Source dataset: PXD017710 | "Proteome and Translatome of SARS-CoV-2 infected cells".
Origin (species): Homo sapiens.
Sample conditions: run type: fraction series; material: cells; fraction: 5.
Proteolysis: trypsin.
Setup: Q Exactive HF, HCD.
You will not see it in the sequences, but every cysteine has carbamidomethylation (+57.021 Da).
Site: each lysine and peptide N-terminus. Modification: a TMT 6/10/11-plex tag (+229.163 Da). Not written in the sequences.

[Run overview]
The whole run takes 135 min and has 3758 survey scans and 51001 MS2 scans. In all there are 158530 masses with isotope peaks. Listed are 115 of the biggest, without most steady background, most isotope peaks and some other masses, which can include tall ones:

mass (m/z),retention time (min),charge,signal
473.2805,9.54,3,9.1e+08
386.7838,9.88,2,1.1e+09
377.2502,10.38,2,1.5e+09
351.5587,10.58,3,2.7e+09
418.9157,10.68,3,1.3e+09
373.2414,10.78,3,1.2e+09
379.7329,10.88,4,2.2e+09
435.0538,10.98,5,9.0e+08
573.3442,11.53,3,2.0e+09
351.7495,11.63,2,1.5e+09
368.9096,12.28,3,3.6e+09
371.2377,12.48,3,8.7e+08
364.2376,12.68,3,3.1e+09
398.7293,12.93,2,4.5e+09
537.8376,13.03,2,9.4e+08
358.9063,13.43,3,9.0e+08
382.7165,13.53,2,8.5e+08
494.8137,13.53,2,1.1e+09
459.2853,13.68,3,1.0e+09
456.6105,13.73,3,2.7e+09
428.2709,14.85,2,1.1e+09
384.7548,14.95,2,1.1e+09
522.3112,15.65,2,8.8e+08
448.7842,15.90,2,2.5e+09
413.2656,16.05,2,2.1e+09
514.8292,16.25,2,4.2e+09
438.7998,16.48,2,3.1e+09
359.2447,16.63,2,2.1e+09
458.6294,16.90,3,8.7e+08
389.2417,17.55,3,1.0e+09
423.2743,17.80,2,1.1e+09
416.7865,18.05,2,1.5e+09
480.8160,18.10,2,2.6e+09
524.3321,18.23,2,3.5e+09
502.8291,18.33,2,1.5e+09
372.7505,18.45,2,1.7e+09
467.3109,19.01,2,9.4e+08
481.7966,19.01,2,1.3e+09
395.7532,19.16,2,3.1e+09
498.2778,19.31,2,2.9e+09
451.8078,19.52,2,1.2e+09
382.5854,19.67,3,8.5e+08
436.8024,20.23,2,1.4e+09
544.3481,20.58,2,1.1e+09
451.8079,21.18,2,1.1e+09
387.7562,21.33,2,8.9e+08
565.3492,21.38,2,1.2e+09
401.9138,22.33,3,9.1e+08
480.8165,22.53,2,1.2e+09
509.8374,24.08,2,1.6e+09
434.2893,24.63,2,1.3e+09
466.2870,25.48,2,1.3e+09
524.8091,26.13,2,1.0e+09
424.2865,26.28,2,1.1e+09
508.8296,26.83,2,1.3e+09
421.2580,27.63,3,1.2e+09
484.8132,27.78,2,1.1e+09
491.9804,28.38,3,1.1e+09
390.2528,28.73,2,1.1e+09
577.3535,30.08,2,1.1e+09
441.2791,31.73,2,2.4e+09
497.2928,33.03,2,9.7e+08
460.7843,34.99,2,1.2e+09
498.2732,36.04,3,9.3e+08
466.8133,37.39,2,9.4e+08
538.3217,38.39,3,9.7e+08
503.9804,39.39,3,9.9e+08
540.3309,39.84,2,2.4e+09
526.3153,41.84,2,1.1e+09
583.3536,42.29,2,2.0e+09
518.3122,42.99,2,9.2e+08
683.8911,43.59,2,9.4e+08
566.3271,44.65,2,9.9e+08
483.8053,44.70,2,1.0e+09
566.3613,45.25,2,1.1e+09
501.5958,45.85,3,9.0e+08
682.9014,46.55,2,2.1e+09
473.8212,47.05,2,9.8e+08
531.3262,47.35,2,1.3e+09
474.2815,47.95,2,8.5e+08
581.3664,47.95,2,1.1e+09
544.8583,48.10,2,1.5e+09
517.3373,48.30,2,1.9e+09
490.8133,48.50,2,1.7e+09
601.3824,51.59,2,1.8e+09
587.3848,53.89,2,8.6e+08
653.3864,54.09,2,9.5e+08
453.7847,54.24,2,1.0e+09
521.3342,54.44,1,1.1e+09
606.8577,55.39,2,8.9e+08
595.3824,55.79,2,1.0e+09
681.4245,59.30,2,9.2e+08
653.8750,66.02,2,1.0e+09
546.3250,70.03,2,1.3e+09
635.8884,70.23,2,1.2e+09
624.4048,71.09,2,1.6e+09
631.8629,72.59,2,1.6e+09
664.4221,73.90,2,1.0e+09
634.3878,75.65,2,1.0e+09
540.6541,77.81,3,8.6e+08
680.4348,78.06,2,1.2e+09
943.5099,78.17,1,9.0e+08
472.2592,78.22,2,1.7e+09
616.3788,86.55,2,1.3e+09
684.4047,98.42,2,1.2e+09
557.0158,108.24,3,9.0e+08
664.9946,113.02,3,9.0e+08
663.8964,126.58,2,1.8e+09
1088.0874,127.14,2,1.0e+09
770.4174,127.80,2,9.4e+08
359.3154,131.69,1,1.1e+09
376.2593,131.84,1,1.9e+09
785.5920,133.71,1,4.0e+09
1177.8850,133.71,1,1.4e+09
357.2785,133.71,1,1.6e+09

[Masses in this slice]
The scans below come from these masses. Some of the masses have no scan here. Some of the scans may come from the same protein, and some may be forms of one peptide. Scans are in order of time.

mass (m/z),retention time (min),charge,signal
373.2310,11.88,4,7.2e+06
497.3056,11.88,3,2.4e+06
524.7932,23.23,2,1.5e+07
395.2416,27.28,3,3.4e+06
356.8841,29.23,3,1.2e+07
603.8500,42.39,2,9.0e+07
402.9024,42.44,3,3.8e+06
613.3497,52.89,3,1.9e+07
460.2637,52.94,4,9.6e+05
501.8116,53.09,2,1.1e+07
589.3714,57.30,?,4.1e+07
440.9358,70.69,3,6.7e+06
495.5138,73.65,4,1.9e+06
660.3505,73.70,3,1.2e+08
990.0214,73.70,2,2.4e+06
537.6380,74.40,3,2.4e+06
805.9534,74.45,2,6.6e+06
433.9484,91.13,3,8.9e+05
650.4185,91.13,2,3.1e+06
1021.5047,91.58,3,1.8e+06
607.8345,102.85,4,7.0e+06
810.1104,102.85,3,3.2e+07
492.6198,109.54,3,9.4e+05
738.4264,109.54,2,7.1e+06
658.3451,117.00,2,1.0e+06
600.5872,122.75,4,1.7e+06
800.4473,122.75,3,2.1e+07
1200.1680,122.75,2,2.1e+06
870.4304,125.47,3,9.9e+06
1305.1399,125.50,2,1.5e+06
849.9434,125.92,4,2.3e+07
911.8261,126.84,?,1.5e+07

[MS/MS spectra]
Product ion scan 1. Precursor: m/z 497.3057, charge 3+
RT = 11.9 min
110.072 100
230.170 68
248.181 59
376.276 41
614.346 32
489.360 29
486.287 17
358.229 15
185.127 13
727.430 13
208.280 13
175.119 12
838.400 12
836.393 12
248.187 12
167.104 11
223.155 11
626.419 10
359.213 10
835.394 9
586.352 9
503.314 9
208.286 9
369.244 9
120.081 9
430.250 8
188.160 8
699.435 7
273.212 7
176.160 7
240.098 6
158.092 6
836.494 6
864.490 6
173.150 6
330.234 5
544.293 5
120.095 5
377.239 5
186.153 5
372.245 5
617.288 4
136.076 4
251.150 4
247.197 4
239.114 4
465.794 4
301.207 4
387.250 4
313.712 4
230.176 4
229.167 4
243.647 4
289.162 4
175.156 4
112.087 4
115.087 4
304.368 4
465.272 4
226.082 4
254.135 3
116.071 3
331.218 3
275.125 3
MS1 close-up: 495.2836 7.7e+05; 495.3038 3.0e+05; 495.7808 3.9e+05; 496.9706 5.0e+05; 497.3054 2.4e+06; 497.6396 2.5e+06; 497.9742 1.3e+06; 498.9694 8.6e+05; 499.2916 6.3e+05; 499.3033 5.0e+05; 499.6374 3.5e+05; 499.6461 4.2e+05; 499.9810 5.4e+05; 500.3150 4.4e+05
Annotated peaks: 376.276 [y(1) +K]; 489.360 [y(2) +I]; 626.419 [y(3) +H]; 313.712 [y(3)^2]; 358.229 [b(1) +Q]; 486.287 [b(2) +Q]; 614.346 [b(3) +Q]; 727.430 [b(4) +I]; 864.490 [b(5) +H]; 330.234 [a(1)]; 586.352 [a(3)]; 699.435 [a(4)]; 836.494 [a(5)]; 110.072 [imm H]; 230.170 [cleaved tag]
Call: QQQIHHIK - 0.99

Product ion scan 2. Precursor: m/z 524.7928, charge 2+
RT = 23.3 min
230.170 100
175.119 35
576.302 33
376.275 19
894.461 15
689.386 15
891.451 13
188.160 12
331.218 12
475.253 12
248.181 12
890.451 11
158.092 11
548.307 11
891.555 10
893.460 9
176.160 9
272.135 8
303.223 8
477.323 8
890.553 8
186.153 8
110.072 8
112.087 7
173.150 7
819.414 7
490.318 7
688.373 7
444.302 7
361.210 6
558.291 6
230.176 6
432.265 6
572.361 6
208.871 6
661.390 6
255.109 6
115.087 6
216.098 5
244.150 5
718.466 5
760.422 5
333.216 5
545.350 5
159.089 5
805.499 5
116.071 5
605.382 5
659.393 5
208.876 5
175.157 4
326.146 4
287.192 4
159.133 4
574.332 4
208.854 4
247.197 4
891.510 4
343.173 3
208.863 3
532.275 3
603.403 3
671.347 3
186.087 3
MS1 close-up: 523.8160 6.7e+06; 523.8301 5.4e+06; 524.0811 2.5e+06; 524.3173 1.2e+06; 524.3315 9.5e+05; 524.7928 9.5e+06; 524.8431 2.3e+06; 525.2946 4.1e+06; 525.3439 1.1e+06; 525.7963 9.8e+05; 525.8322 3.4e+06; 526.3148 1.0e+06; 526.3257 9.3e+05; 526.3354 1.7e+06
Annotated peaks: 175.119 [y(1) +R]; 574.332 [y(5)]; 688.373 [y(6) +N]; 361.210 [b(1) +M]; 475.253 [b(2) +N]; 576.302 [b(3) +T]; 689.386 [b(4) +L]; 760.422 [b(5) +A]; 158.092 [y(1)-17]; 272.135 [y(2)-17]; 343.173 [y(3)-17]; 671.347 [y(6)-17]; 558.291 [b(3)-18]; 333.216 [a(1)]; 548.307 [a(3)]; 661.390 [a(4)]; 112.087 [imm R-17]; 230.170 [cleaved tag]
Call: MNTLANR - 0.99

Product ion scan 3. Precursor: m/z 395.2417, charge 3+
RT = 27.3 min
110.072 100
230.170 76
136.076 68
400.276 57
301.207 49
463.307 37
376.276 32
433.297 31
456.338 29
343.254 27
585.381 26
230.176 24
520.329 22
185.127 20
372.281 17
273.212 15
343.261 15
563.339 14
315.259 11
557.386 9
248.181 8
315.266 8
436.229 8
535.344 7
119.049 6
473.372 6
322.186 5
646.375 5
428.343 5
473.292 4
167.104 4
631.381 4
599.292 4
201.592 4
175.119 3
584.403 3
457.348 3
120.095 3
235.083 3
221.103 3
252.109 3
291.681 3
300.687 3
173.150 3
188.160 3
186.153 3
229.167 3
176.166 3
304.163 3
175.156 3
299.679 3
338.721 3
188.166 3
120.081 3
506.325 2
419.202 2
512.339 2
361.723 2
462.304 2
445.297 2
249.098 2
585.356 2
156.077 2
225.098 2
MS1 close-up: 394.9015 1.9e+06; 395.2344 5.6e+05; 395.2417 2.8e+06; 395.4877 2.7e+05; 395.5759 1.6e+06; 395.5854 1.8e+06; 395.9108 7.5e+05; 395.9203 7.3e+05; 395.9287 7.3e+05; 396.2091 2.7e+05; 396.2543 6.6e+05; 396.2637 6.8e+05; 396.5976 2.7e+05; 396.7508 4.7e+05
Annotated peaks: 376.276 [y(1) +K]; 433.297 [y(2) +G]; 520.329 [y(3) +S]; 301.207 [b(1) +A]; 400.276 [b(2) +V]; 563.339 [b(3) +Y]; 646.375 [b(4)-18]; 273.212 [a(1)]; 372.281 [a(2)]; 535.344 [a(3)]; 136.076 [imm Y]; 230.170 [cleaved tag]
Call: AVYTSGK - 0.98

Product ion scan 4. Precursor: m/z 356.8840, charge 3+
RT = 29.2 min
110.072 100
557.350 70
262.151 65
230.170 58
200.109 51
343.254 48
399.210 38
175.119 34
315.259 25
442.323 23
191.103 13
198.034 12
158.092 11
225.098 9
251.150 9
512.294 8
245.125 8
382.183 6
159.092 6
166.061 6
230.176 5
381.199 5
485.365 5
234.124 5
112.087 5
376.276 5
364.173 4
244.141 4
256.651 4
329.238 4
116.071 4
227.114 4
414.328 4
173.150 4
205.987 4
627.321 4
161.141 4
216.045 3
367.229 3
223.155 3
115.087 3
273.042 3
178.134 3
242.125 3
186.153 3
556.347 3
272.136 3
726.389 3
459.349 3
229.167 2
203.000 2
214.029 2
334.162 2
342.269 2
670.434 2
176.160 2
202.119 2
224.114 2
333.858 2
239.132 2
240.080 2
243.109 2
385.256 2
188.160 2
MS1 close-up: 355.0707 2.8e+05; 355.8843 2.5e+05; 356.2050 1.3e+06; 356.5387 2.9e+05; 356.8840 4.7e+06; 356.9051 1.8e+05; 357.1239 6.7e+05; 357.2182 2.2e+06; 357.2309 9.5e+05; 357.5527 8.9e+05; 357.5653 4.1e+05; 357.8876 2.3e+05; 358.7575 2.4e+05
Annotated peaks: 175.119 [y(1) +R]; 262.151 [y(2) +S]; 399.210 [y(3) +H]; 200.109 [y(3)^2]; 512.294 [y(4) +L]; 256.651 [y(4)^2]; 627.321 [y(5) +D]; 726.389 [y(6) +V]; 343.254 [b(1) +I]; 442.323 [b(2) +V]; 557.350 [b(3) +D]; 670.434 [b(4) +L]; 158.092 [y(1)-17]; 244.141 [y(2)-18]; 245.125 [y(2)-17]; 381.199 [y(3)-18]; 382.183 [y(3)-17]; 191.103 [y(3)-18^2]; 315.259 [a(1)]; 414.328 [a(2)]; 223.155 [int LH-28]; 225.098 [int HS]; 251.150 [int LH]; 110.072 [imm H]; 112.087 [imm R-17]; 230.170 [cleaved tag]
Call: IVDLHSR - 0.99

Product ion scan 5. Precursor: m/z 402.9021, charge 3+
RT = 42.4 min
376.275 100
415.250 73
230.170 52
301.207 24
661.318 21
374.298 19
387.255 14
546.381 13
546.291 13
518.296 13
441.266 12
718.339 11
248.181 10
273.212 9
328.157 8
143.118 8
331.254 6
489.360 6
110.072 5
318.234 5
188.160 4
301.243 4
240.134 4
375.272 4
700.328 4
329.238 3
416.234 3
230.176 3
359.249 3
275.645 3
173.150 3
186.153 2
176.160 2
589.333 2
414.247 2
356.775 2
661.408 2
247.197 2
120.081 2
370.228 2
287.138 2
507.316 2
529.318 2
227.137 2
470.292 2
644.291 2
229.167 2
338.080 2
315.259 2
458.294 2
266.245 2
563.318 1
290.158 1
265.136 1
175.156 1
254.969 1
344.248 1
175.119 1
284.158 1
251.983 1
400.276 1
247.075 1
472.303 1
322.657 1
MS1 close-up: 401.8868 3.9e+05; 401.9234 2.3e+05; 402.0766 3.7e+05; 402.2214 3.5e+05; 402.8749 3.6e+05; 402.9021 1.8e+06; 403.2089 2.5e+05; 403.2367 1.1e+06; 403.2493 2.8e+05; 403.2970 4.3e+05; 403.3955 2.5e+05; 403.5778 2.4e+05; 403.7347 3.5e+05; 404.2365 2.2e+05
Annotated peaks: 376.275 [y(1) +K]; 489.360 [y(2) +L]; 546.381 [y(3) +G]; 661.408 [y(4) +D]; 301.207 [b(1) +A]; 415.250 [b(2) +N]; 546.291 [b(3) +M]; 661.318 [b(4) +D]; 718.339 [b(5) +G]; 359.249 [y(1)-17]; 644.291 [b(4)-17]; 700.328 [b(5)-18]; 273.212 [a(1)]; 387.255 [a(2)]; 518.296 [a(3)]; 247.075 [int MD]; 230.170 [cleaved tag]
Call: ANMDGLK - 0.99

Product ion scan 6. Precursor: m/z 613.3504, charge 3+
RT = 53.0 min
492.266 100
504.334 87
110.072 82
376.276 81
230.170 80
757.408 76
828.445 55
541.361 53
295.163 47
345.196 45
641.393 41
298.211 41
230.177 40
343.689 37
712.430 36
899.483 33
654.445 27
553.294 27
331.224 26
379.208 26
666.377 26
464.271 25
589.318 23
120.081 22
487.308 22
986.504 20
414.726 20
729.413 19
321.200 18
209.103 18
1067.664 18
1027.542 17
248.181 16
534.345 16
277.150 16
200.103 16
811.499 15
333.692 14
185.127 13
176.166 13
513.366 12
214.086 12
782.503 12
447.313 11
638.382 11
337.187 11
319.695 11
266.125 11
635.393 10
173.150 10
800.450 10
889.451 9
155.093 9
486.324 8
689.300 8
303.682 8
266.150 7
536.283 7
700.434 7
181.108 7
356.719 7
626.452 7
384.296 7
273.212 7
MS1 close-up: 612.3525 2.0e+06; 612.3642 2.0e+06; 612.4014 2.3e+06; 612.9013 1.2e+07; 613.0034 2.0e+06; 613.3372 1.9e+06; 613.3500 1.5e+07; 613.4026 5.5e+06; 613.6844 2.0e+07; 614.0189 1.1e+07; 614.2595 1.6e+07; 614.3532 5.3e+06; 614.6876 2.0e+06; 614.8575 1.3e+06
Annotated peaks: 376.276 [y(1) +K]; 504.334 [y(2) +Q]; 641.393 [y(3) +H]; 321.200 [y(3)^2]; 712.430 [y(4) +A]; 356.719 [y(4)^2]; 811.499 [y(5) +V]; 345.196 [b(1) +D]; 492.266 [b(2) +F]; 589.318 [b(3) +P]; 757.408 [b(5) +PA]; 828.445 [b(6) +A]; 899.483 [b(7) +A]; 1027.542 [b(8) +Q]; 486.324 [y(2)-18]; 487.308 [y(2)-17]; 464.271 [a(2)]; 729.413 [a(5)]; 800.450 [a(6)]; 181.108 [int AH-28]; 200.103 [int AQ]; 209.103 [int AH]; 266.125 [int HQ]; 266.150 [int PPA]; 337.187 [int PPAA]; 536.283 [int PPAAAQ]; 110.072 [imm H]; 120.081 [imm F]; 230.170 [cleaved tag]
Call: DFPPAAAQVAHQK - 0.99

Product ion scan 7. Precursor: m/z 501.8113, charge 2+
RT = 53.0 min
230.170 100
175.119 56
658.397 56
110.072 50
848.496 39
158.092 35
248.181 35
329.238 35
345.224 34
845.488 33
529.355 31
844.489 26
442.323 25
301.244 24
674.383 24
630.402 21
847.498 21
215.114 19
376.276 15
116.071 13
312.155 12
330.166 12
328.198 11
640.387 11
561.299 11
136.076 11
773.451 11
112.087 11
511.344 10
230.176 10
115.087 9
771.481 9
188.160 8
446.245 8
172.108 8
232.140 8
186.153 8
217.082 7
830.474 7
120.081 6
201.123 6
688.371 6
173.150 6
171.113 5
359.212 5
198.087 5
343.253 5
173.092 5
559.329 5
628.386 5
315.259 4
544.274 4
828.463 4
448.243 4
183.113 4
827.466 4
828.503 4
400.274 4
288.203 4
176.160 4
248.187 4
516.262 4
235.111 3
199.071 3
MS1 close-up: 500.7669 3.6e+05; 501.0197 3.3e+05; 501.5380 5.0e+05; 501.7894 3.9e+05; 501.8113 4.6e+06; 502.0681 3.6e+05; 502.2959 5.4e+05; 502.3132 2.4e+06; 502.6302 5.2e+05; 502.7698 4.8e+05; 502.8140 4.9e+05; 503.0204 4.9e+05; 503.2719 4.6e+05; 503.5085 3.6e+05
Annotated peaks: 175.119 [y(1) +R]; 232.140 [y(2) +G]; 345.224 [y(3) +L]; 561.299 [y(5) +SE]; 674.383 [y(6) +L]; 329.238 [b(1) +V]; 442.323 [b(2) +L]; 529.355 [b(3) +S]; 658.397 [b(4) +E]; 771.481 [b(5) +L]; 828.503 [b(6) +G]; 158.092 [y(1)-17]; 215.114 [y(2)-17]; 328.198 [y(3)-17]; 544.274 [y(5)-17]; 511.344 [b(3)-18]; 640.387 [b(4)-18]; 301.244 [a(1)]; 630.402 [a(4)]; 171.113 [int LG]; 183.113 [int LS-18]; 199.071 [int SE-18]; 201.123 [int LS]; 217.082 [int SE]; 312.155 [int LSE-18]; 330.166 [int LSE]; 112.087 [imm R-17]; 230.170 [cleaved tag]
Call: VLSELGR - 0.99

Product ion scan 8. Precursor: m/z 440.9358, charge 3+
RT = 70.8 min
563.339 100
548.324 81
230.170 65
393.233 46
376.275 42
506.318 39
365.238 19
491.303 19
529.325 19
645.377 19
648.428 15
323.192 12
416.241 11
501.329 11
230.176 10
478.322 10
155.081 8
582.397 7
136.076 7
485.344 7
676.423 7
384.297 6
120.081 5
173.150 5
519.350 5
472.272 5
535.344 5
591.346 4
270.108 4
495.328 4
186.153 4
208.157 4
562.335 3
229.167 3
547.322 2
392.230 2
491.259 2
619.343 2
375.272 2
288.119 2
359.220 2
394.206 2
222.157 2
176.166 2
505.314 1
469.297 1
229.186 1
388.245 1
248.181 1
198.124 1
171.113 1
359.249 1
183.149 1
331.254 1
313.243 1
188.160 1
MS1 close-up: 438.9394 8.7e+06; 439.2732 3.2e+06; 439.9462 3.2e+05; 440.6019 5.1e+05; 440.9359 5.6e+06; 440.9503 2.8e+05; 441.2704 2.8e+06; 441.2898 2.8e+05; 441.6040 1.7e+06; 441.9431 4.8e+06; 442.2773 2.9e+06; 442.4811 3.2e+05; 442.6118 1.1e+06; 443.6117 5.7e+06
Annotated peaks: 376.275 [y(1) +K]; 491.303 [y(2) +D]; 548.324 [y(3) +G]; 645.377 [y(4) +P]; 323.192 [y(4)^2]; 393.233 [b(1) +Y]; 506.318 [b(2) +L]; 563.339 [b(3) +G]; 676.423 [b(4) +I]; 359.249 [y(1)-17]; 365.238 [a(1)]; 478.322 [a(2)]; 535.344 [a(3)]; 648.428 [a(4)]; 155.081 [int PG]; 171.113 [int LG]; 270.108 [int PGD]; 136.076 [imm Y]; 230.170 [cleaved tag]
Call: YLGIPGDK - 0.99

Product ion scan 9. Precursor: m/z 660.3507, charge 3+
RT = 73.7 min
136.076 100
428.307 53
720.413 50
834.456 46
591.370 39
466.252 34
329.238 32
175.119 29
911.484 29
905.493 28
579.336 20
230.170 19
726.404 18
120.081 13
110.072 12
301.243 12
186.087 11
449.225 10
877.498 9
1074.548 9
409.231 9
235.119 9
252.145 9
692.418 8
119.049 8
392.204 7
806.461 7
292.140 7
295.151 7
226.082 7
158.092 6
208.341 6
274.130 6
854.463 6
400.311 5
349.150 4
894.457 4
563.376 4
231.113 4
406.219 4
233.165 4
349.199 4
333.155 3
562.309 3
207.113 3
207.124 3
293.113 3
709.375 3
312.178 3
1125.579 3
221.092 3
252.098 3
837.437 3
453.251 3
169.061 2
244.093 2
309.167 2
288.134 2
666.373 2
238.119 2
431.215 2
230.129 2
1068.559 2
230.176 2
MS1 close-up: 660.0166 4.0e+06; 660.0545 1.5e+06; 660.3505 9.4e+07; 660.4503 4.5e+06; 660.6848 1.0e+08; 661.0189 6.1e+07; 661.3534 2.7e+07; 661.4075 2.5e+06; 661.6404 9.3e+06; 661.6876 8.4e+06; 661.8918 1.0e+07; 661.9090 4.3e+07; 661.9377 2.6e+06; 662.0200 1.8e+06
Annotated peaks: 175.119 [y(1) +R]; 312.178 [y(2) +H]; 409.231 [y(3) +P]; 466.252 [y(4) +G]; 579.336 [y(5) +I]; 726.404 [y(6) +F]; 854.463 [y(7) +Q]; 911.484 [y(8) +G]; 1074.548 [y(9) +Y]; 329.238 [b(1) +V]; 428.307 [b(2) +V]; 591.370 [b(3) +Y]; 720.413 [b(4) +E]; 834.456 [b(5) +N]; 905.493 [b(6) +A]; 1068.559 [b(7) +Y]; 1125.579 [b(8) +G]; 158.092 [y(1)-17]; 295.151 [y(2)-17]; 392.204 [y(3)-17]; 449.225 [y(4)-17]; 562.309 [y(5)-17]; 709.375 [y(6)-17]; 837.437 [y(7)-17]; 894.457 [y(8)-17]; 301.243 [a(1)]; 400.311 [a(2)]; 563.376 [a(3)]; 692.418 [a(4)]; 806.461 [a(5)]; 877.498 [a(6)]; 186.087 [int NA]; 207.124 [int PH-28]; 221.092 [int YG]; 226.082 [int EN-18]; 235.119 [int PH]; 244.093 [int EN]; 292.140 [int GPH]; 293.113 [int YE]; 333.155 [int GQF]; 349.150 [int NAY]; 110.072 [imm H]; 120.081 [imm F]; 136.076 [imm Y]; 230.170 [cleaved tag]
Call: VVYENAYGQFIGPHR - 0.99

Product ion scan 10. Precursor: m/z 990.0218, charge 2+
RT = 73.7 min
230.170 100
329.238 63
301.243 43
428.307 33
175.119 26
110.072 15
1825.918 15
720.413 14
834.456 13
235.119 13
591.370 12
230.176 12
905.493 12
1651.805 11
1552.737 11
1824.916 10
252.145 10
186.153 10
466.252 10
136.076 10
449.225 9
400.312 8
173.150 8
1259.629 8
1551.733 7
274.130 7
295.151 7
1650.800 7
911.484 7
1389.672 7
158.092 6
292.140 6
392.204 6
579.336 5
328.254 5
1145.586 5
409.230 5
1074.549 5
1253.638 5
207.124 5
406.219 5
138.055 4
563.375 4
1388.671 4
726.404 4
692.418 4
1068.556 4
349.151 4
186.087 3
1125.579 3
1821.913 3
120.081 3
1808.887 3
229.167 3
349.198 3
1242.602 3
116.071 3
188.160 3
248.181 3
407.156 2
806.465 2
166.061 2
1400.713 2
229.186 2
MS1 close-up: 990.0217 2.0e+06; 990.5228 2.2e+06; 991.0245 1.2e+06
The same neutral mass as scan 9, in a different charge state and at about the same time. Shared peaks include scan 9's b(8), y(1), y(3), y(4), y(5), y(6), y(8) and y(9).
Annotated peaks: 175.119 [y(1) +R]; 409.230 [y(3) +PH]; 466.252 [y(4) +G]; 579.336 [y(5) +I]; 726.404 [y(6) +F]; 911.484 [y(8) +GQ]; 1074.549 [y(9) +Y]; 1145.586 [y(10) +A]; 1259.629 [y(11) +N]; 1388.671 [y(12) +E]; 1551.733 [y(13) +Y]; 1650.800 [y(14) +V]; 329.238 [b(1) +V]; 428.307 [b(2) +V]; 591.370 [b(3) +Y]; 720.413 [b(4) +E]; 834.456 [b(5) +N]; 905.493 [b(6) +A]; 1068.556 [b(7) +Y]; 1125.579 [b(8) +G]; 1253.638 [b(9) +Q]; 1400.713 [b(10) +F]; 158.092 [y(1)-17]; 295.151 [y(2)-17]; 392.204 [y(3)-17]; 449.225 [y(4)-17]; 1242.602 [y(11)-17]; 301.243 [a(1)]; 400.312 [a(2)]; 563.375 [a(3)]; 692.418 [a(4)]; 806.465 [a(5)]; 186.087 [int NA]; 207.124 [int PH-28]; 235.119 [int PH]; 292.140 [int GPH]; 349.151 [int NAY]; 407.156 [int YEN]; 110.072 [imm H]; 120.081 [imm F]; 136.076 [imm Y]; 230.170 [cleaved tag]; 1389.672 [y(12) isotope]; 1552.737 [y(13) isotope]; 1651.805 [y(14) isotope]
Call: VVYENAYGQFIGPHR - 0.99

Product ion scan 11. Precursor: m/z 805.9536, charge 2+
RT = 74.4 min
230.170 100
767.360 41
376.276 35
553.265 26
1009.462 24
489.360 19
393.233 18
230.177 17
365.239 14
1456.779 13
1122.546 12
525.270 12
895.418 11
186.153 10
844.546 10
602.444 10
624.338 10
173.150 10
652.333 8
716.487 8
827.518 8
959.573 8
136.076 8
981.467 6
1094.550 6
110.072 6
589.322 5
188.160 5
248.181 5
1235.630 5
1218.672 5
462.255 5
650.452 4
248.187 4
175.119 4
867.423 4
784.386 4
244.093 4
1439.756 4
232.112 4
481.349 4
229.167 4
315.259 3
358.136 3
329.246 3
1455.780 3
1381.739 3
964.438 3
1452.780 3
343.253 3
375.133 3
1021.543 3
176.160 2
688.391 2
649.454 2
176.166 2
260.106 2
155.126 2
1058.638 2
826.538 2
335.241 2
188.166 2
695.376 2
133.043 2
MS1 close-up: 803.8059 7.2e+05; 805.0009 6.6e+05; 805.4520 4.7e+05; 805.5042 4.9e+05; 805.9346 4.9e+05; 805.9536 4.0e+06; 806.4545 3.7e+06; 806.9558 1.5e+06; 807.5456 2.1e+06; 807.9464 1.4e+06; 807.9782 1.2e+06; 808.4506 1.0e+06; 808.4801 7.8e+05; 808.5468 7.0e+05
Annotated peaks: 376.276 [y(1) +K]; 489.360 [y(2) +L]; 602.444 [y(3) +L]; 716.487 [y(4) +N]; 844.546 [y(5) +Q]; 959.573 [y(6) +D]; 1058.638 [y(7) +V]; 1218.672 [y(8) +C]; 393.233 [b(1) +Y]; 553.265 [b(2) +C]; 652.333 [b(3) +V]; 767.360 [b(4) +D]; 895.418 [b(5) +Q]; 1009.462 [b(6) +N]; 1122.546 [b(7) +L]; 1235.630 [b(8) +L]; 827.518 [y(5)-17]; 365.239 [a(1)]; 525.270 [a(2)]; 624.338 [a(3)]; 867.423 [a(5)]; 981.467 [a(6)]; 1094.550 [a(7)]; 232.112 [int CV-28]; 244.093 [int DQ]; 260.106 [int CV]; 358.136 [int DQN]; 375.133 [int CVD]; 133.043 [imm C(cam)]; 136.076 [imm Y]; 230.170 [cleaved tag]
Call: YCVDQNLLK - 0.99

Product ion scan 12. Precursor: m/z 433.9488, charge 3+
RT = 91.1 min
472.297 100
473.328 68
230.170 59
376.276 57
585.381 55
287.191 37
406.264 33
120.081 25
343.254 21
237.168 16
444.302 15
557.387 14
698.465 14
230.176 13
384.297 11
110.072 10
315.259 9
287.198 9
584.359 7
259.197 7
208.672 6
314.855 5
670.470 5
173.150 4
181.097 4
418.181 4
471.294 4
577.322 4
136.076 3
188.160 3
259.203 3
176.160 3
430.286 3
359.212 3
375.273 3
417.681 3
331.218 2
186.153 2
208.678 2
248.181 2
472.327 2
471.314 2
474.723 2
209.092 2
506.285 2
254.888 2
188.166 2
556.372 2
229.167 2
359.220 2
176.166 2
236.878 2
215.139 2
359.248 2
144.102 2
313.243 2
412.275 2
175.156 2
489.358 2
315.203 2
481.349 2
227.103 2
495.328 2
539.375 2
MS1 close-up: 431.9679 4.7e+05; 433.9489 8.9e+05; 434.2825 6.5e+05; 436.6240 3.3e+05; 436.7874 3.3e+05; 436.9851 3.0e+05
Annotated peaks: 376.276 [y(1) +K]; 473.328 [y(2) +P]; 237.168 [y(2)^2]; 343.254 [b(1) +L]; 472.297 [b(2) +E]; 585.381 [b(3) +L]; 698.465 [b(4) +L]; 359.248 [y(1)-17]; 584.359 [y(3)-18]; 406.264 [y(5)-17^2]; 315.259 [a(1)]; 444.302 [a(2)]; 557.387 [a(3)]; 670.470 [a(4)]; 209.092 [int EP-18]; 227.103 [int EP]; 230.170 [cleaved tag]
Call: LELLEPK - 0.95

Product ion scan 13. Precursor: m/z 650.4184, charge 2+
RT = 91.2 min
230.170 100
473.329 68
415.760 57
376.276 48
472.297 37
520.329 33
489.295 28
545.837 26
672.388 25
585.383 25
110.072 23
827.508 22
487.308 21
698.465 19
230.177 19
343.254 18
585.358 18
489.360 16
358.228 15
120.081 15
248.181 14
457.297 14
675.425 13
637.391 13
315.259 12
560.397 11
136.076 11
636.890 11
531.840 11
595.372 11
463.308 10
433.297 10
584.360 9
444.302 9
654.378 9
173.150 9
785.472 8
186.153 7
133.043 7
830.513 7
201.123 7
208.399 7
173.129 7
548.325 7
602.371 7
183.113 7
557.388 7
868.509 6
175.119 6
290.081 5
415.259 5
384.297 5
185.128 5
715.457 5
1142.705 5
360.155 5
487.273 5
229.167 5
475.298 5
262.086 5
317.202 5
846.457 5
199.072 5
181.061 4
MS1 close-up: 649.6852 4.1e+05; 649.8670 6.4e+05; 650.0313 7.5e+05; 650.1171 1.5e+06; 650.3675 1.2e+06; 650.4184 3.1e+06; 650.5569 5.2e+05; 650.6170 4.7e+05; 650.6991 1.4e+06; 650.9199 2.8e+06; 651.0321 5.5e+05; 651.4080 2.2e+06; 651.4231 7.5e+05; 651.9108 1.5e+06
Same neutral mass as scan 12, in a different charge state and at about the same time. The peaks in common include scan 12's b(1), b(2), b(3), b(4), y(1) and y(2).
Annotated peaks: 376.276 [y(1) +K]; 473.329 [y(2) +P]; 602.371 [y(3) +E]; 715.457 [y(4) +L]; 358.228 [y(4)^2]; 343.254 [b(1) +L]; 472.297 [b(2) +E]; 585.383 [b(3) +L]; 698.465 [b(4) +L]; 827.508 [b(5) +E]; 584.360 [y(3)-18]; 315.259 [a(1)]; 444.302 [a(2)]; 557.388 [a(3)]; 230.170 [cleaved tag]
Call: LELLEPK - 0.99

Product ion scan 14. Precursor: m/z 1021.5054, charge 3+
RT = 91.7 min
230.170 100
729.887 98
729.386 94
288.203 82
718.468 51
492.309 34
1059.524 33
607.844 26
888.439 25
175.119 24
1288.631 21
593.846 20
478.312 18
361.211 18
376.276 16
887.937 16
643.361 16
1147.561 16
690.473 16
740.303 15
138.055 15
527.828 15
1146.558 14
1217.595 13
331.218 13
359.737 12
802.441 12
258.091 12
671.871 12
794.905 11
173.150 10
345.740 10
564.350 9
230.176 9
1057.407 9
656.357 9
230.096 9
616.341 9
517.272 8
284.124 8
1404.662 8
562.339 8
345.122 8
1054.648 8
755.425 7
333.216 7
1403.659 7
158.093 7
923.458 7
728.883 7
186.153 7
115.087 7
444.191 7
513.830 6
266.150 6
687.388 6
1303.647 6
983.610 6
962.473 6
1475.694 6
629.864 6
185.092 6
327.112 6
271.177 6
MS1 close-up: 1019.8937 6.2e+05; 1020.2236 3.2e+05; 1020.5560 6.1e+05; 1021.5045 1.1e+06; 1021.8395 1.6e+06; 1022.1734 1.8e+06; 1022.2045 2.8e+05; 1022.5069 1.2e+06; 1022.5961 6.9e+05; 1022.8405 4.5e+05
Annotated peaks: 175.119 [y(1) +R]; 288.203 [y(2) +L]; 517.272 [y(4) +ND]; 616.341 [y(5) +V]; 802.441 [y(7) +SV]; 962.473 [y(8) +C]; 1059.524 [y(9) +P]; 1146.558 [y(10) +S]; 1217.595 [y(11) +A]; 1288.631 [y(12) +A]; 1403.659 [y(13) +D]; 361.211 [b(1) +M]; 718.468 [b(2) +K]; 359.737 [b(2)^2]; 983.610 [b(5) +PPA]; 492.309 [b(5)^2]; 1054.648 [b(6) +A]; 527.828 [b(6)^2]; 607.844 [b(7)^2 +C]; 643.361 [b(8)^2 +A]; 671.871 [b(9)^2 +G]; 729.386 [b(10)^2 +D]; 794.905 [b(11)^2 +M]; 887.937 [b(13)^2 +AD]; 923.458 [b(14)^2 +A]; 158.093 [y(1)-17]; 271.177 [y(2)-17]; 333.216 [a(1)]; 690.473 [a(2)]; 185.092 [int SP]; 230.096 [int PC-28]; 258.091 [int PC]; 266.150 [int PPA]; 327.112 [int SPC-18]; 345.122 [int SPC]; 444.191 [int PCSV]; 230.170 [cleaved tag]; 729.887 [b(10)^2 isotope]; 888.439 [b(13)^2 isotope]; 1147.561 [y(10) isotope]; 1404.662 [y(13) isotope]
Call: MKPPAACAGDMADAASPCSVVNDLR - 0.99

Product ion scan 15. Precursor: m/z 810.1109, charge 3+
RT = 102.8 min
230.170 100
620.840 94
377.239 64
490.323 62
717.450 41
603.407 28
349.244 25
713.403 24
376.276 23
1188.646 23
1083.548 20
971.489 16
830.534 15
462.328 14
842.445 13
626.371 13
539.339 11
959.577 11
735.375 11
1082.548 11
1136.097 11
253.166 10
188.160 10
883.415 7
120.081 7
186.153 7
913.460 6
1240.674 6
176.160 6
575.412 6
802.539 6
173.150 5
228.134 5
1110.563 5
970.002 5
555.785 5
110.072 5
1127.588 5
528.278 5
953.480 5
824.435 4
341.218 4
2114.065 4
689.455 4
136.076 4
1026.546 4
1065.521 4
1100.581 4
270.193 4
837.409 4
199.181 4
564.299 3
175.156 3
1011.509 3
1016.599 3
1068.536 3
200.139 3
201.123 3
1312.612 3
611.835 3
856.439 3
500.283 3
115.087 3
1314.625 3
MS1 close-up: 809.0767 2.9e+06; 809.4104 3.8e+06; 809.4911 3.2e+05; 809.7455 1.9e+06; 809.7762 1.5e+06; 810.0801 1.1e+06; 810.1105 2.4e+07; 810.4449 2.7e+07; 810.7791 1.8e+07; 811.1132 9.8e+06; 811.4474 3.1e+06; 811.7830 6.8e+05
Annotated peaks: 376.276 [y(1) +K]; 539.339 [y(2) +Y]; 626.371 [y(3) +S]; 713.403 [y(4) +S]; 842.445 [y(5) +E]; 971.489 [y(6) +E]; 1127.588 [y(7) +R]; 564.299 [y(7)^2]; 1240.674 [y(8) +I]; 620.840 [y(8)^2]; 735.375 [y(11)^2 +GGD]; 856.439 [y(13)^2 +LE]; 913.460 [y(14)^2 +N]; 970.002 [y(15)^2 +I]; 1026.546 [y(16)^2 +L]; 377.239 [b(1) +F]; 490.323 [b(2) +L]; 603.407 [b(3) +I]; 717.450 [b(4) +N]; 830.534 [b(5) +L]; 959.577 [b(6) +E]; 1016.599 [b(7) +G]; 1188.646 [b(9) +GD]; 824.435 [y(5)-18]; 953.480 [y(6)-18]; 1110.563 [y(7)-17]; 555.785 [y(7)-17^2]; 611.835 [y(8)-18^2]; 349.244 [a(1)]; 462.328 [a(2)]; 575.412 [a(3)]; 689.455 [a(4)]; 802.539 [a(5)]; 200.139 [int IN-28]; 228.134 [int IN]; 270.193 [int IR]; 341.218 [int LIN]; 528.278 [int IREE]; 120.081 [imm F]; 136.076 [imm Y]; 230.170 [cleaved tag]
Call: FLINLEGGDIREESSYK - 0.99

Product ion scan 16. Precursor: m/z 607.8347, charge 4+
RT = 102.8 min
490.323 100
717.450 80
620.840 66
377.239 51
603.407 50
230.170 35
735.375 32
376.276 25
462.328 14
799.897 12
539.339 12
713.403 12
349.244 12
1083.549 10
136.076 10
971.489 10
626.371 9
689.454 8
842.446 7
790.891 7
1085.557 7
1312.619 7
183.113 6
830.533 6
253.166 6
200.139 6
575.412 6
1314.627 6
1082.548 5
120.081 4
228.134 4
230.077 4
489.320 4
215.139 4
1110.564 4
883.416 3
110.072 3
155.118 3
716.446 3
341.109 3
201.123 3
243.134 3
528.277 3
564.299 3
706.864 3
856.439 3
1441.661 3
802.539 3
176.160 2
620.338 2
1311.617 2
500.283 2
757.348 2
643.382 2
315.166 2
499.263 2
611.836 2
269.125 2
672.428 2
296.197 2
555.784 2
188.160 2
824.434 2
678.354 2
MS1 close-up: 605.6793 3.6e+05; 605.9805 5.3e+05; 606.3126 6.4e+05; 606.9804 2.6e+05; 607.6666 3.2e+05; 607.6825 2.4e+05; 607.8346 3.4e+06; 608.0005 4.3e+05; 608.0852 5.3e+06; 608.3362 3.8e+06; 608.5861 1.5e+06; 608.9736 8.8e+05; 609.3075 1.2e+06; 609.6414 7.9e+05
The same neutral mass as scan 15, in a different charge state and at about the same time. Shared peaks include scan 15's y(3), y(4), y(5), y(6), y(7)^2, y(8)^2, y(11)^2 and y(13)^2.
Annotated peaks: 376.276 [y(1) +K]; 539.339 [y(2) +Y]; 626.371 [y(3) +S]; 713.403 [y(4) +S]; 842.446 [y(5) +E]; 971.489 [y(6) +E]; 564.299 [y(7)^2 +R]; 620.840 [y(8)^2 +I]; 678.354 [y(9)^2 +D]; 706.864 [y(10)^2 +G]; 735.375 [y(11)^2 +G]; 799.897 [y(12)^2 +E]; 856.439 [y(13)^2 +L]; 377.239 [b(1) +F]; 490.323 [b(2) +L]; 603.407 [b(3) +I]; 717.450 [b(4) +N]; 830.533 [b(5) +L]; 824.434 [y(5)-18]; 1110.564 [y(7)-17]; 555.784 [y(7)-17^2]; 611.836 [y(8)-18^2]; 790.891 [y(12)-18^2]; 349.244 [a(1)]; 462.328 [a(2)]; 575.412 [a(3)]; 689.454 [a(4)]; 802.539 [a(5)]; 200.139 [int IN-28]; 215.139 [int LE-28]; 228.134 [int IN]; 230.077 [int GGD]; 243.134 [int LE]; 528.277 [int IREE]; 120.081 [imm F]; 136.076 [imm Y]; 230.170 [cleaved tag]
Call: FLINLEGGDIREESSYK - 0.99

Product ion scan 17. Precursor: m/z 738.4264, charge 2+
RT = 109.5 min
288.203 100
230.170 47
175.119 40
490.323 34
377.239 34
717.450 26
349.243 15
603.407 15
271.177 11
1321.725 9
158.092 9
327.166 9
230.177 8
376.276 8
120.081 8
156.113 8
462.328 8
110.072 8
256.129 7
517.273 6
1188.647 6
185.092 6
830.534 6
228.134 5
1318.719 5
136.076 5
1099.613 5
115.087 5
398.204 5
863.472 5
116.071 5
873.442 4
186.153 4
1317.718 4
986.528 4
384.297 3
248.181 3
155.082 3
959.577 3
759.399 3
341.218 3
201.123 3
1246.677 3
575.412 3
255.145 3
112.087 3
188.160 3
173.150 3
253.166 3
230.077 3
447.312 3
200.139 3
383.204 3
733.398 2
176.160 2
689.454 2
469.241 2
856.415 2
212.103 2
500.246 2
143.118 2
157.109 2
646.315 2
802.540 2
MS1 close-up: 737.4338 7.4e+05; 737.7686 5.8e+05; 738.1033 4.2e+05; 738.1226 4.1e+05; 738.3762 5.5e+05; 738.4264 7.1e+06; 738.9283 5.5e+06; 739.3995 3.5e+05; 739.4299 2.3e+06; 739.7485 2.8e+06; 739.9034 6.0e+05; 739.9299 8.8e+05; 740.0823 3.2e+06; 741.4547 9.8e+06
Relative to scan 16, the neutral mass is about 952.47 Da lighter. Recurring here: that scan's b(1), b(2), b(3), b(4) and b(5).
Annotated peaks: 175.119 [y(1) +R]; 288.203 [y(2) +I]; 517.273 [y(5) +GGD]; 646.315 [y(6) +E]; 759.399 [y(7) +L]; 873.442 [y(8) +N]; 986.528 [y(9) +I]; 1099.613 [y(10) +L]; 377.239 [b(1) +F]; 490.323 [b(2) +L]; 603.407 [b(3) +I]; 717.450 [b(4) +N]; 830.534 [b(5) +L]; 959.577 [b(6) +E]; 1188.647 [b(9) +GGD]; 157.109 [y(1)-18]; 158.092 [y(1)-17]; 271.177 [y(2)-17]; 500.246 [y(5)-17]; 856.415 [y(8)-17]; 349.243 [a(1)]; 462.328 [a(2)]; 575.412 [a(3)]; 689.454 [a(4)]; 802.540 [a(5)]; 200.139 [int IN-28]; 228.134 [int IN]; 230.077 [int GGD]; 341.218 [int LIN]; 112.087 [imm R-17]; 120.081 [imm F]; 230.170 [cleaved tag]
Call: FLINLEGGDIR - 0.99

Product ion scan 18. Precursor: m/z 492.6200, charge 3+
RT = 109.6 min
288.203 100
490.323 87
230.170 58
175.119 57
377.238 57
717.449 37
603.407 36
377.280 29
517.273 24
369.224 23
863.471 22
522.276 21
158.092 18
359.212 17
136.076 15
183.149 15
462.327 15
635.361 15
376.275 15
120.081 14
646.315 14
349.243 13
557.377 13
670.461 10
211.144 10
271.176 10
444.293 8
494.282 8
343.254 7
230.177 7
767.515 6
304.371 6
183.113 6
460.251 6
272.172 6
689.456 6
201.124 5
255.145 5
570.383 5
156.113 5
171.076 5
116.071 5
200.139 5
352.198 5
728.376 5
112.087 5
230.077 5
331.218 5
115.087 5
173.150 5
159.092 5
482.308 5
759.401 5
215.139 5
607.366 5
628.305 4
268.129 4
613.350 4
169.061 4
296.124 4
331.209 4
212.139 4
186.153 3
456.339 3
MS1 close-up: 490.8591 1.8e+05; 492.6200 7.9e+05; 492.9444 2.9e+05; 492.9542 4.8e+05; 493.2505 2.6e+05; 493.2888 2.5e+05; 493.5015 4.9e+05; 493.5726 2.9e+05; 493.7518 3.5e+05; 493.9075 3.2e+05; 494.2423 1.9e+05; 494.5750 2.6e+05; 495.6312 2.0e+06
Same neutral mass as scan 17, at another charge and at about the same time. Shared peaks include that scan's b(2), b(3), b(4), y(1), y(2), y(5), y(6) and y(7).
Annotated peaks: 175.119 [y(1) +R]; 288.203 [y(2) +I]; 460.251 [y(4) +GD]; 517.273 [y(5) +G]; 646.315 [y(6) +E]; 759.401 [y(7) +L]; 377.238 [b(1) +F]; 490.323 [b(2) +L]; 603.407 [b(3) +I]; 717.449 [b(4) +N]; 158.092 [y(1)-17]; 271.176 [y(2)-17]; 628.305 [y(6)-18]; 349.243 [a(1)]; 462.327 [a(2)]; 689.456 [a(4)]; 230.077 [int GGD]; 112.087 [imm R-17]; 120.081 [imm F]; 230.170 [cleaved tag]
Call: FLINLEGGDIR - 0.99

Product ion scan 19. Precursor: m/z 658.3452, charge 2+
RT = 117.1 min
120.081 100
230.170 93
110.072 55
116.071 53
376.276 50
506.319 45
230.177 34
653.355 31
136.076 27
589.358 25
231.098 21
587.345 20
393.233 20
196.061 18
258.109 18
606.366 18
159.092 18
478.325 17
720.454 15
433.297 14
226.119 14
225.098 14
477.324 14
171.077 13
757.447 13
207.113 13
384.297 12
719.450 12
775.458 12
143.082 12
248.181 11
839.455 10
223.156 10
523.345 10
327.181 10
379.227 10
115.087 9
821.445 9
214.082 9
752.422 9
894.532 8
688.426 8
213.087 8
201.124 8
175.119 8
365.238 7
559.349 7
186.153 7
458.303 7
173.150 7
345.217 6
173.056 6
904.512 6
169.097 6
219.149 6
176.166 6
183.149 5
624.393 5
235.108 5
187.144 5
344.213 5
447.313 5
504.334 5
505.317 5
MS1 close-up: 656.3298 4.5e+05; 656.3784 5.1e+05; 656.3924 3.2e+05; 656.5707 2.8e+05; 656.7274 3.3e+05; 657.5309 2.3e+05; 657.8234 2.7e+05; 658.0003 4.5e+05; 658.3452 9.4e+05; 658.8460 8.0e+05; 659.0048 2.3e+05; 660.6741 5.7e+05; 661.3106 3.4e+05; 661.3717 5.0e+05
Annotated peaks: 116.071 [y(1) +P]; 231.098 [y(2) +D]; 393.233 [b(1) +Y]; 506.319 [b(2) +I]; 653.355 [b(3) +M[+15.9949]]; 752.422 [b(4) +V]; 839.455 [b(5) +S]; 213.087 [y(2)-18]; 589.358 [b(3)-64]; 688.426 [b(4)-64]; 775.458 [b(5)-64]; 821.445 [b(5)-18]; 365.238 [a(1)]; 478.325 [a(2)]; 120.081 [imm F]; 136.076 [imm Y]; 230.170 [cleaved tag]
Call: YIM[+15.9949]VSFVDP - 0.99

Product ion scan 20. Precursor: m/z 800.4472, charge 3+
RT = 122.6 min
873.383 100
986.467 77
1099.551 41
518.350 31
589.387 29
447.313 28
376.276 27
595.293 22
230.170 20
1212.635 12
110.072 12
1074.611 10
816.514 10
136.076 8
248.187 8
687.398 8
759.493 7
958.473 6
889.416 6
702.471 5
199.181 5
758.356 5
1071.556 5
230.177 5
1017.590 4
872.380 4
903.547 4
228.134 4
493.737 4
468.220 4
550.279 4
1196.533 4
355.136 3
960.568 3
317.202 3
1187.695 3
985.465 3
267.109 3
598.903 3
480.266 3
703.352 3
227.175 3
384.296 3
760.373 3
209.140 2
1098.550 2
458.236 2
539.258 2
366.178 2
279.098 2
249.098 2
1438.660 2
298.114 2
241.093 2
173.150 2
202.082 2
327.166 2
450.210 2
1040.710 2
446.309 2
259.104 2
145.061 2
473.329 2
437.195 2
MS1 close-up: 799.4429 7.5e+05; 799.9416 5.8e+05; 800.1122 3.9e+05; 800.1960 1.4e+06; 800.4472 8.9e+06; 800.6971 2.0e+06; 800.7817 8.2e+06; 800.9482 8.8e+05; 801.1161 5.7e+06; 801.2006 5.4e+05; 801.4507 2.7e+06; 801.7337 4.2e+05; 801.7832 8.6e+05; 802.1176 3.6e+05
Annotated peaks: 376.276 [y(1) +K]; 447.313 [y(2) +A]; 518.350 [y(3) +A]; 589.387 [y(4) +A]; 702.471 [y(5) +L]; 759.493 [y(6) +G]; 816.514 [y(7) +G]; 903.547 [y(8) +S]; 960.568 [y(9) +G]; 1017.590 [y(10) +G]; 1074.611 [y(11) +G]; 1187.695 [y(12) +I]; 317.202 [b(1) +S]; 480.266 [b(2) +Y]; 595.293 [b(3) +D]; 758.356 [b(4) +Y]; 873.383 [b(5) +D]; 986.467 [b(6) +L]; 1099.551 [b(7) +I]; 1212.635 [b(8) +I]; 958.473 [a(6)]; 1071.556 [a(7)]; 145.061 [int GS]; 199.181 [int LI-28]; 202.082 [int GGS]; 227.175 [int LI]; 228.134 [int IGG]; 259.104 [int GGGS]; 279.098 [int YD]; 136.076 [imm Y]; 230.170 [cleaved tag]
Call: SYDYDLIIIGGGSGGLAAAK - 0.99

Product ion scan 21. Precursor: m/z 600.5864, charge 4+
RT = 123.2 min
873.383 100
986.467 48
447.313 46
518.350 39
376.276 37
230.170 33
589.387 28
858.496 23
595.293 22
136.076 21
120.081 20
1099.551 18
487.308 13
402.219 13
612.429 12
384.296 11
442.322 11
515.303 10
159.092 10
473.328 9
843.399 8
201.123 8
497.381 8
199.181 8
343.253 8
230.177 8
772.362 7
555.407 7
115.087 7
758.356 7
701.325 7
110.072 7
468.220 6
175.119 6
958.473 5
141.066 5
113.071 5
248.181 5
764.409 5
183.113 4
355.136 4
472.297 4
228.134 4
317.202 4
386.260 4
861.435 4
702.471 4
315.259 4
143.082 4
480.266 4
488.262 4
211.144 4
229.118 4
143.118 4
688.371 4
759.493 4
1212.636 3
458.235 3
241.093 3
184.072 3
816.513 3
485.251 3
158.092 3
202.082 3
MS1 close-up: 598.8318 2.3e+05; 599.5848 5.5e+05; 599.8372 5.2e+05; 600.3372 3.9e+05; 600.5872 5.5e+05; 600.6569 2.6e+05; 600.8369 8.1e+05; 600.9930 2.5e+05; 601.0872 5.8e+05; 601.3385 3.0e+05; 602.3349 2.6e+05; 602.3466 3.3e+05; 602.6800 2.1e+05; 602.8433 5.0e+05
The same neutral mass as scan 20, in a different charge state. Recurring here: that scan's b(8), y(1), y(2), y(3), y(4), y(5), y(6) and y(7).
Annotated peaks: 376.276 [y(1) +K]; 447.313 [y(2) +A]; 518.350 [y(3) +A]; 589.387 [y(4) +A]; 702.471 [y(5) +L]; 759.493 [y(6) +G]; 816.513 [y(7) +G]; 317.202 [b(1) +S]; 480.266 [b(2) +Y]; 595.293 [b(3) +D]; 758.356 [b(4) +Y]; 873.383 [b(5) +D]; 986.467 [b(6) +L]; 1099.551 [b(7) +I]; 1212.636 [b(8) +I]; 958.473 [a(6)]; 115.087 [int AA-28]; 143.082 [int AA]; 184.072 [int GGS-18]; 201.123 [int DL-28]; 202.082 [int GGS]; 228.134 [int IGG]; 229.118 [int DL]; 136.076 [imm Y]; 230.170 [cleaved tag]
Call: SYDYDLIIIGGGSGGLAAAK - 0.99
Looks chimeric with: IVIGMDVAASEFYR (3+, m/z 600.66): 175.119 [y(1)]; 442.322 [b(2)]; 485.251 [y(3)]; 555.407 [b(3)]; 612.429 [b(4)]; 701.325 [y(5)]; 772.362 [y(6)]; 843.399 [y(7)]; 858.496 [b(6)]

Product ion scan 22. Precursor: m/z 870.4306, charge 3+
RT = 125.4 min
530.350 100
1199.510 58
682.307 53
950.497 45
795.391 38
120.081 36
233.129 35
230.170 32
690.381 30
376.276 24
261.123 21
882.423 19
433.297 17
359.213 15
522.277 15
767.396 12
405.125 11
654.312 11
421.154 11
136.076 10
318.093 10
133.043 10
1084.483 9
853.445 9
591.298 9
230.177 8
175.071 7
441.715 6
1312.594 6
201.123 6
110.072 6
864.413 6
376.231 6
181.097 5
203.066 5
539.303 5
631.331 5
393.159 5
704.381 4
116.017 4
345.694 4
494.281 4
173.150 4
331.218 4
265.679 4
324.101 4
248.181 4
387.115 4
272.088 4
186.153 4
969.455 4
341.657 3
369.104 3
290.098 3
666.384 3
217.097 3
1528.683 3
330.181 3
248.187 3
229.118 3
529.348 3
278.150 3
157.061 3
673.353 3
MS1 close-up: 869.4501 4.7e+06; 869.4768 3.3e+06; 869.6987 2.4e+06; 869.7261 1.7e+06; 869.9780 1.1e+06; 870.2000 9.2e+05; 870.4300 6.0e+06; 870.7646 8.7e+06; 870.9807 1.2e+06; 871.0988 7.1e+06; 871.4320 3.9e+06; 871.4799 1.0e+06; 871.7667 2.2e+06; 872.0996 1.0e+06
Annotated peaks: 376.276 [y(1) +K]; 433.297 [y(2) +G]; 530.350 [y(3) +P]; 265.679 [y(3)^2]; 690.381 [y(4) +C]; 345.694 [y(4)^2]; 853.445 [y(5) +Y]; 950.497 [y(6) +P]; 359.213 [b(1) +E]; 522.277 [b(2) +Y]; 682.307 [b(3) +C]; 795.391 [b(4) +I]; 882.423 [b(5) +S]; 969.455 [b(6) +S]; 1084.483 [b(7) +D]; 1199.510 [b(8) +D]; 1312.594 [b(9) +L]; 673.353 [y(4)-17]; 1528.683 [b(11)-18]; 331.218 [a(1)]; 494.281 [a(2)]; 654.312 [a(3)]; 767.396 [a(4)]; 157.061 [int SS-18]; 175.071 [int SS]; 201.123 [int IS]; 203.066 [int SD]; 229.118 [int DL]; 233.129 [int PY-28]; 261.123 [int PY]; 272.088 [int SSD-18]; 290.098 [int SSD]; 318.093 [int SDD]; 324.101 [int YC]; 405.125 [int SSDD]; 421.154 [int PYC]; 120.081 [imm F]; 133.043 [imm C(cam)]; 136.076 [imm Y]; 230.170 [cleaved tag]
Call: EYCISSDDLFSLPYCPGK - 0.99

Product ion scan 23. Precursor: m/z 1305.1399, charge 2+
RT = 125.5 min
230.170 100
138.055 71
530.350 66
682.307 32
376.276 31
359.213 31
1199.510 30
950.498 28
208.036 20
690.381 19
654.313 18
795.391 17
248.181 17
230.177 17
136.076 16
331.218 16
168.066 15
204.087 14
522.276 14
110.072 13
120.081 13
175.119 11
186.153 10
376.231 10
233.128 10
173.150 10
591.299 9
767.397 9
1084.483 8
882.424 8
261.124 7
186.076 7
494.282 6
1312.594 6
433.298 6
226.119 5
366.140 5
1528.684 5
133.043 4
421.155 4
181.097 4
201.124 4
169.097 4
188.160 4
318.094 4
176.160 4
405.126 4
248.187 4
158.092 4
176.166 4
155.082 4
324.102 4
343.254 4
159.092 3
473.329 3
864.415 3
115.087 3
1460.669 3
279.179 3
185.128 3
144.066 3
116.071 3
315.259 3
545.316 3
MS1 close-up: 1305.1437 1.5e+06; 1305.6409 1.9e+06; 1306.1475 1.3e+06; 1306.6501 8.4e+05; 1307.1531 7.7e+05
Same neutral mass as scan 22, in a different charge state and at about the same time. The peaks in common include scan 22's b(7), b(8), b(9), y(1), y(2), y(3), y(4) and y(6).
Annotated peaks: 376.276 [y(1) +K]; 433.298 [y(2) +G]; 530.350 [y(3) +P]; 690.381 [y(4) +C]; 950.498 [y(6) +PY]; 359.213 [b(1) +E]; 522.276 [b(2) +Y]; 682.307 [b(3) +C]; 795.391 [b(4) +I]; 882.424 [b(5) +S]; 1084.483 [b(7) +SD]; 1199.510 [b(8) +D]; 1312.594 [b(9) +L]; 1528.684 [b(11)-18]; 331.218 [a(1)]; 494.282 [a(2)]; 654.313 [a(3)]; 767.397 [a(4)]; 155.082 [int PG]; 201.124 [int IS]; 233.128 [int PY-28]; 261.124 [int PY]; 318.094 [int SDD]; 324.102 [int YC]; 405.126 [int SSDD]; 421.155 [int PYC]; 120.081 [imm F]; 133.043 [imm C(cam)]; 136.076 [imm Y]; 230.170 [cleaved tag]
Call: EYCISSDDLFSLPYCPGK - 0.99

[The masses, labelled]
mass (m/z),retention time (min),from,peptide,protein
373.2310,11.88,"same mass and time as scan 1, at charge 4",QQQIHHIK,VPS39
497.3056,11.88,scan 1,QQQIHHIK,VPS39
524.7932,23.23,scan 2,MNTLANR,GOSR1
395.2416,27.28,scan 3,AVYTSGK,MCM6
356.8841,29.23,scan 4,IVDLHSR,MCM6
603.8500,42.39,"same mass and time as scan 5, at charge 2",ANMDGLK,SRP14
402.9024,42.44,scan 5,ANMDGLK,SRP14
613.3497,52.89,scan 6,DFPPAAAQVAHQK,DAP
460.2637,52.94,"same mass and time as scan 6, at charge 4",DFPPAAAQVAHQK,DAP
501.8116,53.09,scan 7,VLSELGR,IARS2
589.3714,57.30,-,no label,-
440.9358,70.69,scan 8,YLGIPGDK,TXNRD1
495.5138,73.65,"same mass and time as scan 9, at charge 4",VVYENAYGQFIGPHR,TXNRD1
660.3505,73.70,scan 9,VVYENAYGQFIGPHR,TXNRD1
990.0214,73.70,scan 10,VVYENAYGQFIGPHR,TXNRD1
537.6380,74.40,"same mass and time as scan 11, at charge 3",YCVDQNLLK,THOP1
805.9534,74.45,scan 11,YCVDQNLLK,THOP1
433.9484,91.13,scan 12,LELLEPK,VPS39
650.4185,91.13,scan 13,LELLEPK,VPS39
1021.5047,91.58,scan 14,MKPPAACAGDMADAASPCSVVNDLR,THOP1
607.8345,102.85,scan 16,FLINLEGGDIREESSYK,IARS2
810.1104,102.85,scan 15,FLINLEGGDIREESSYK,IARS2
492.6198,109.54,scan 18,FLINLEGGDIR,IARS2
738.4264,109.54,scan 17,FLINLEGGDIR,IARS2
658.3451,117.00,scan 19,YIM[+15.9949]VSFVDP,PLOD3
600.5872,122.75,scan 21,SYDYDLIIIGGGSGGLAAAK,TXNRD1
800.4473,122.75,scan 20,SYDYDLIIIGGGSGGLAAAK,TXNRD1
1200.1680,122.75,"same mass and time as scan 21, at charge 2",SYDYDLIIIGGGSGGLAAAK,TXNRD1
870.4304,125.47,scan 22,EYCISSDDLFSLPYCPGK,TXNRD1
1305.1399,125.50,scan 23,EYCISSDDLFSLPYCPGK,TXNRD1
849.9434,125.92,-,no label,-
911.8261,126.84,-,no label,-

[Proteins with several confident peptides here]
- Scans 1, 12 and 13: 2 peptides of Vam6/Vps39-like protein (VPS39, Q96JC1). These scans cover residues 342-349 and 759-765 of its 886 residues.
- Scans 3 and 4: 2 peptides of DNA replication licensing factor MCM6 (MCM6, Q14566). These scans cover residues 416-422 and 552-558 of its 821 residues.
- Scans 7, 15, 16, 17 and 18: 3 peptides of Isoleucine--tRNA ligase, mitochondrial (IARS2, Q9NSE4). These scans cover residues 164-170 and 960-976 of its 1012 residues.
- Scans 8, 9, 10, 20, 21, 22 and 23: 4 peptides of Thioredoxin reductase 1, cytoplasmic (TXNRD1, Q16881). These scans cover residues 160-179, 275-289 and 317-342 of its 649 residues.
- Scans 11 and 14: 2 peptides of Thimet oligopeptidase (THOP1, P52888). These scans cover residues 1-25 and 349-357 of its 689 residues.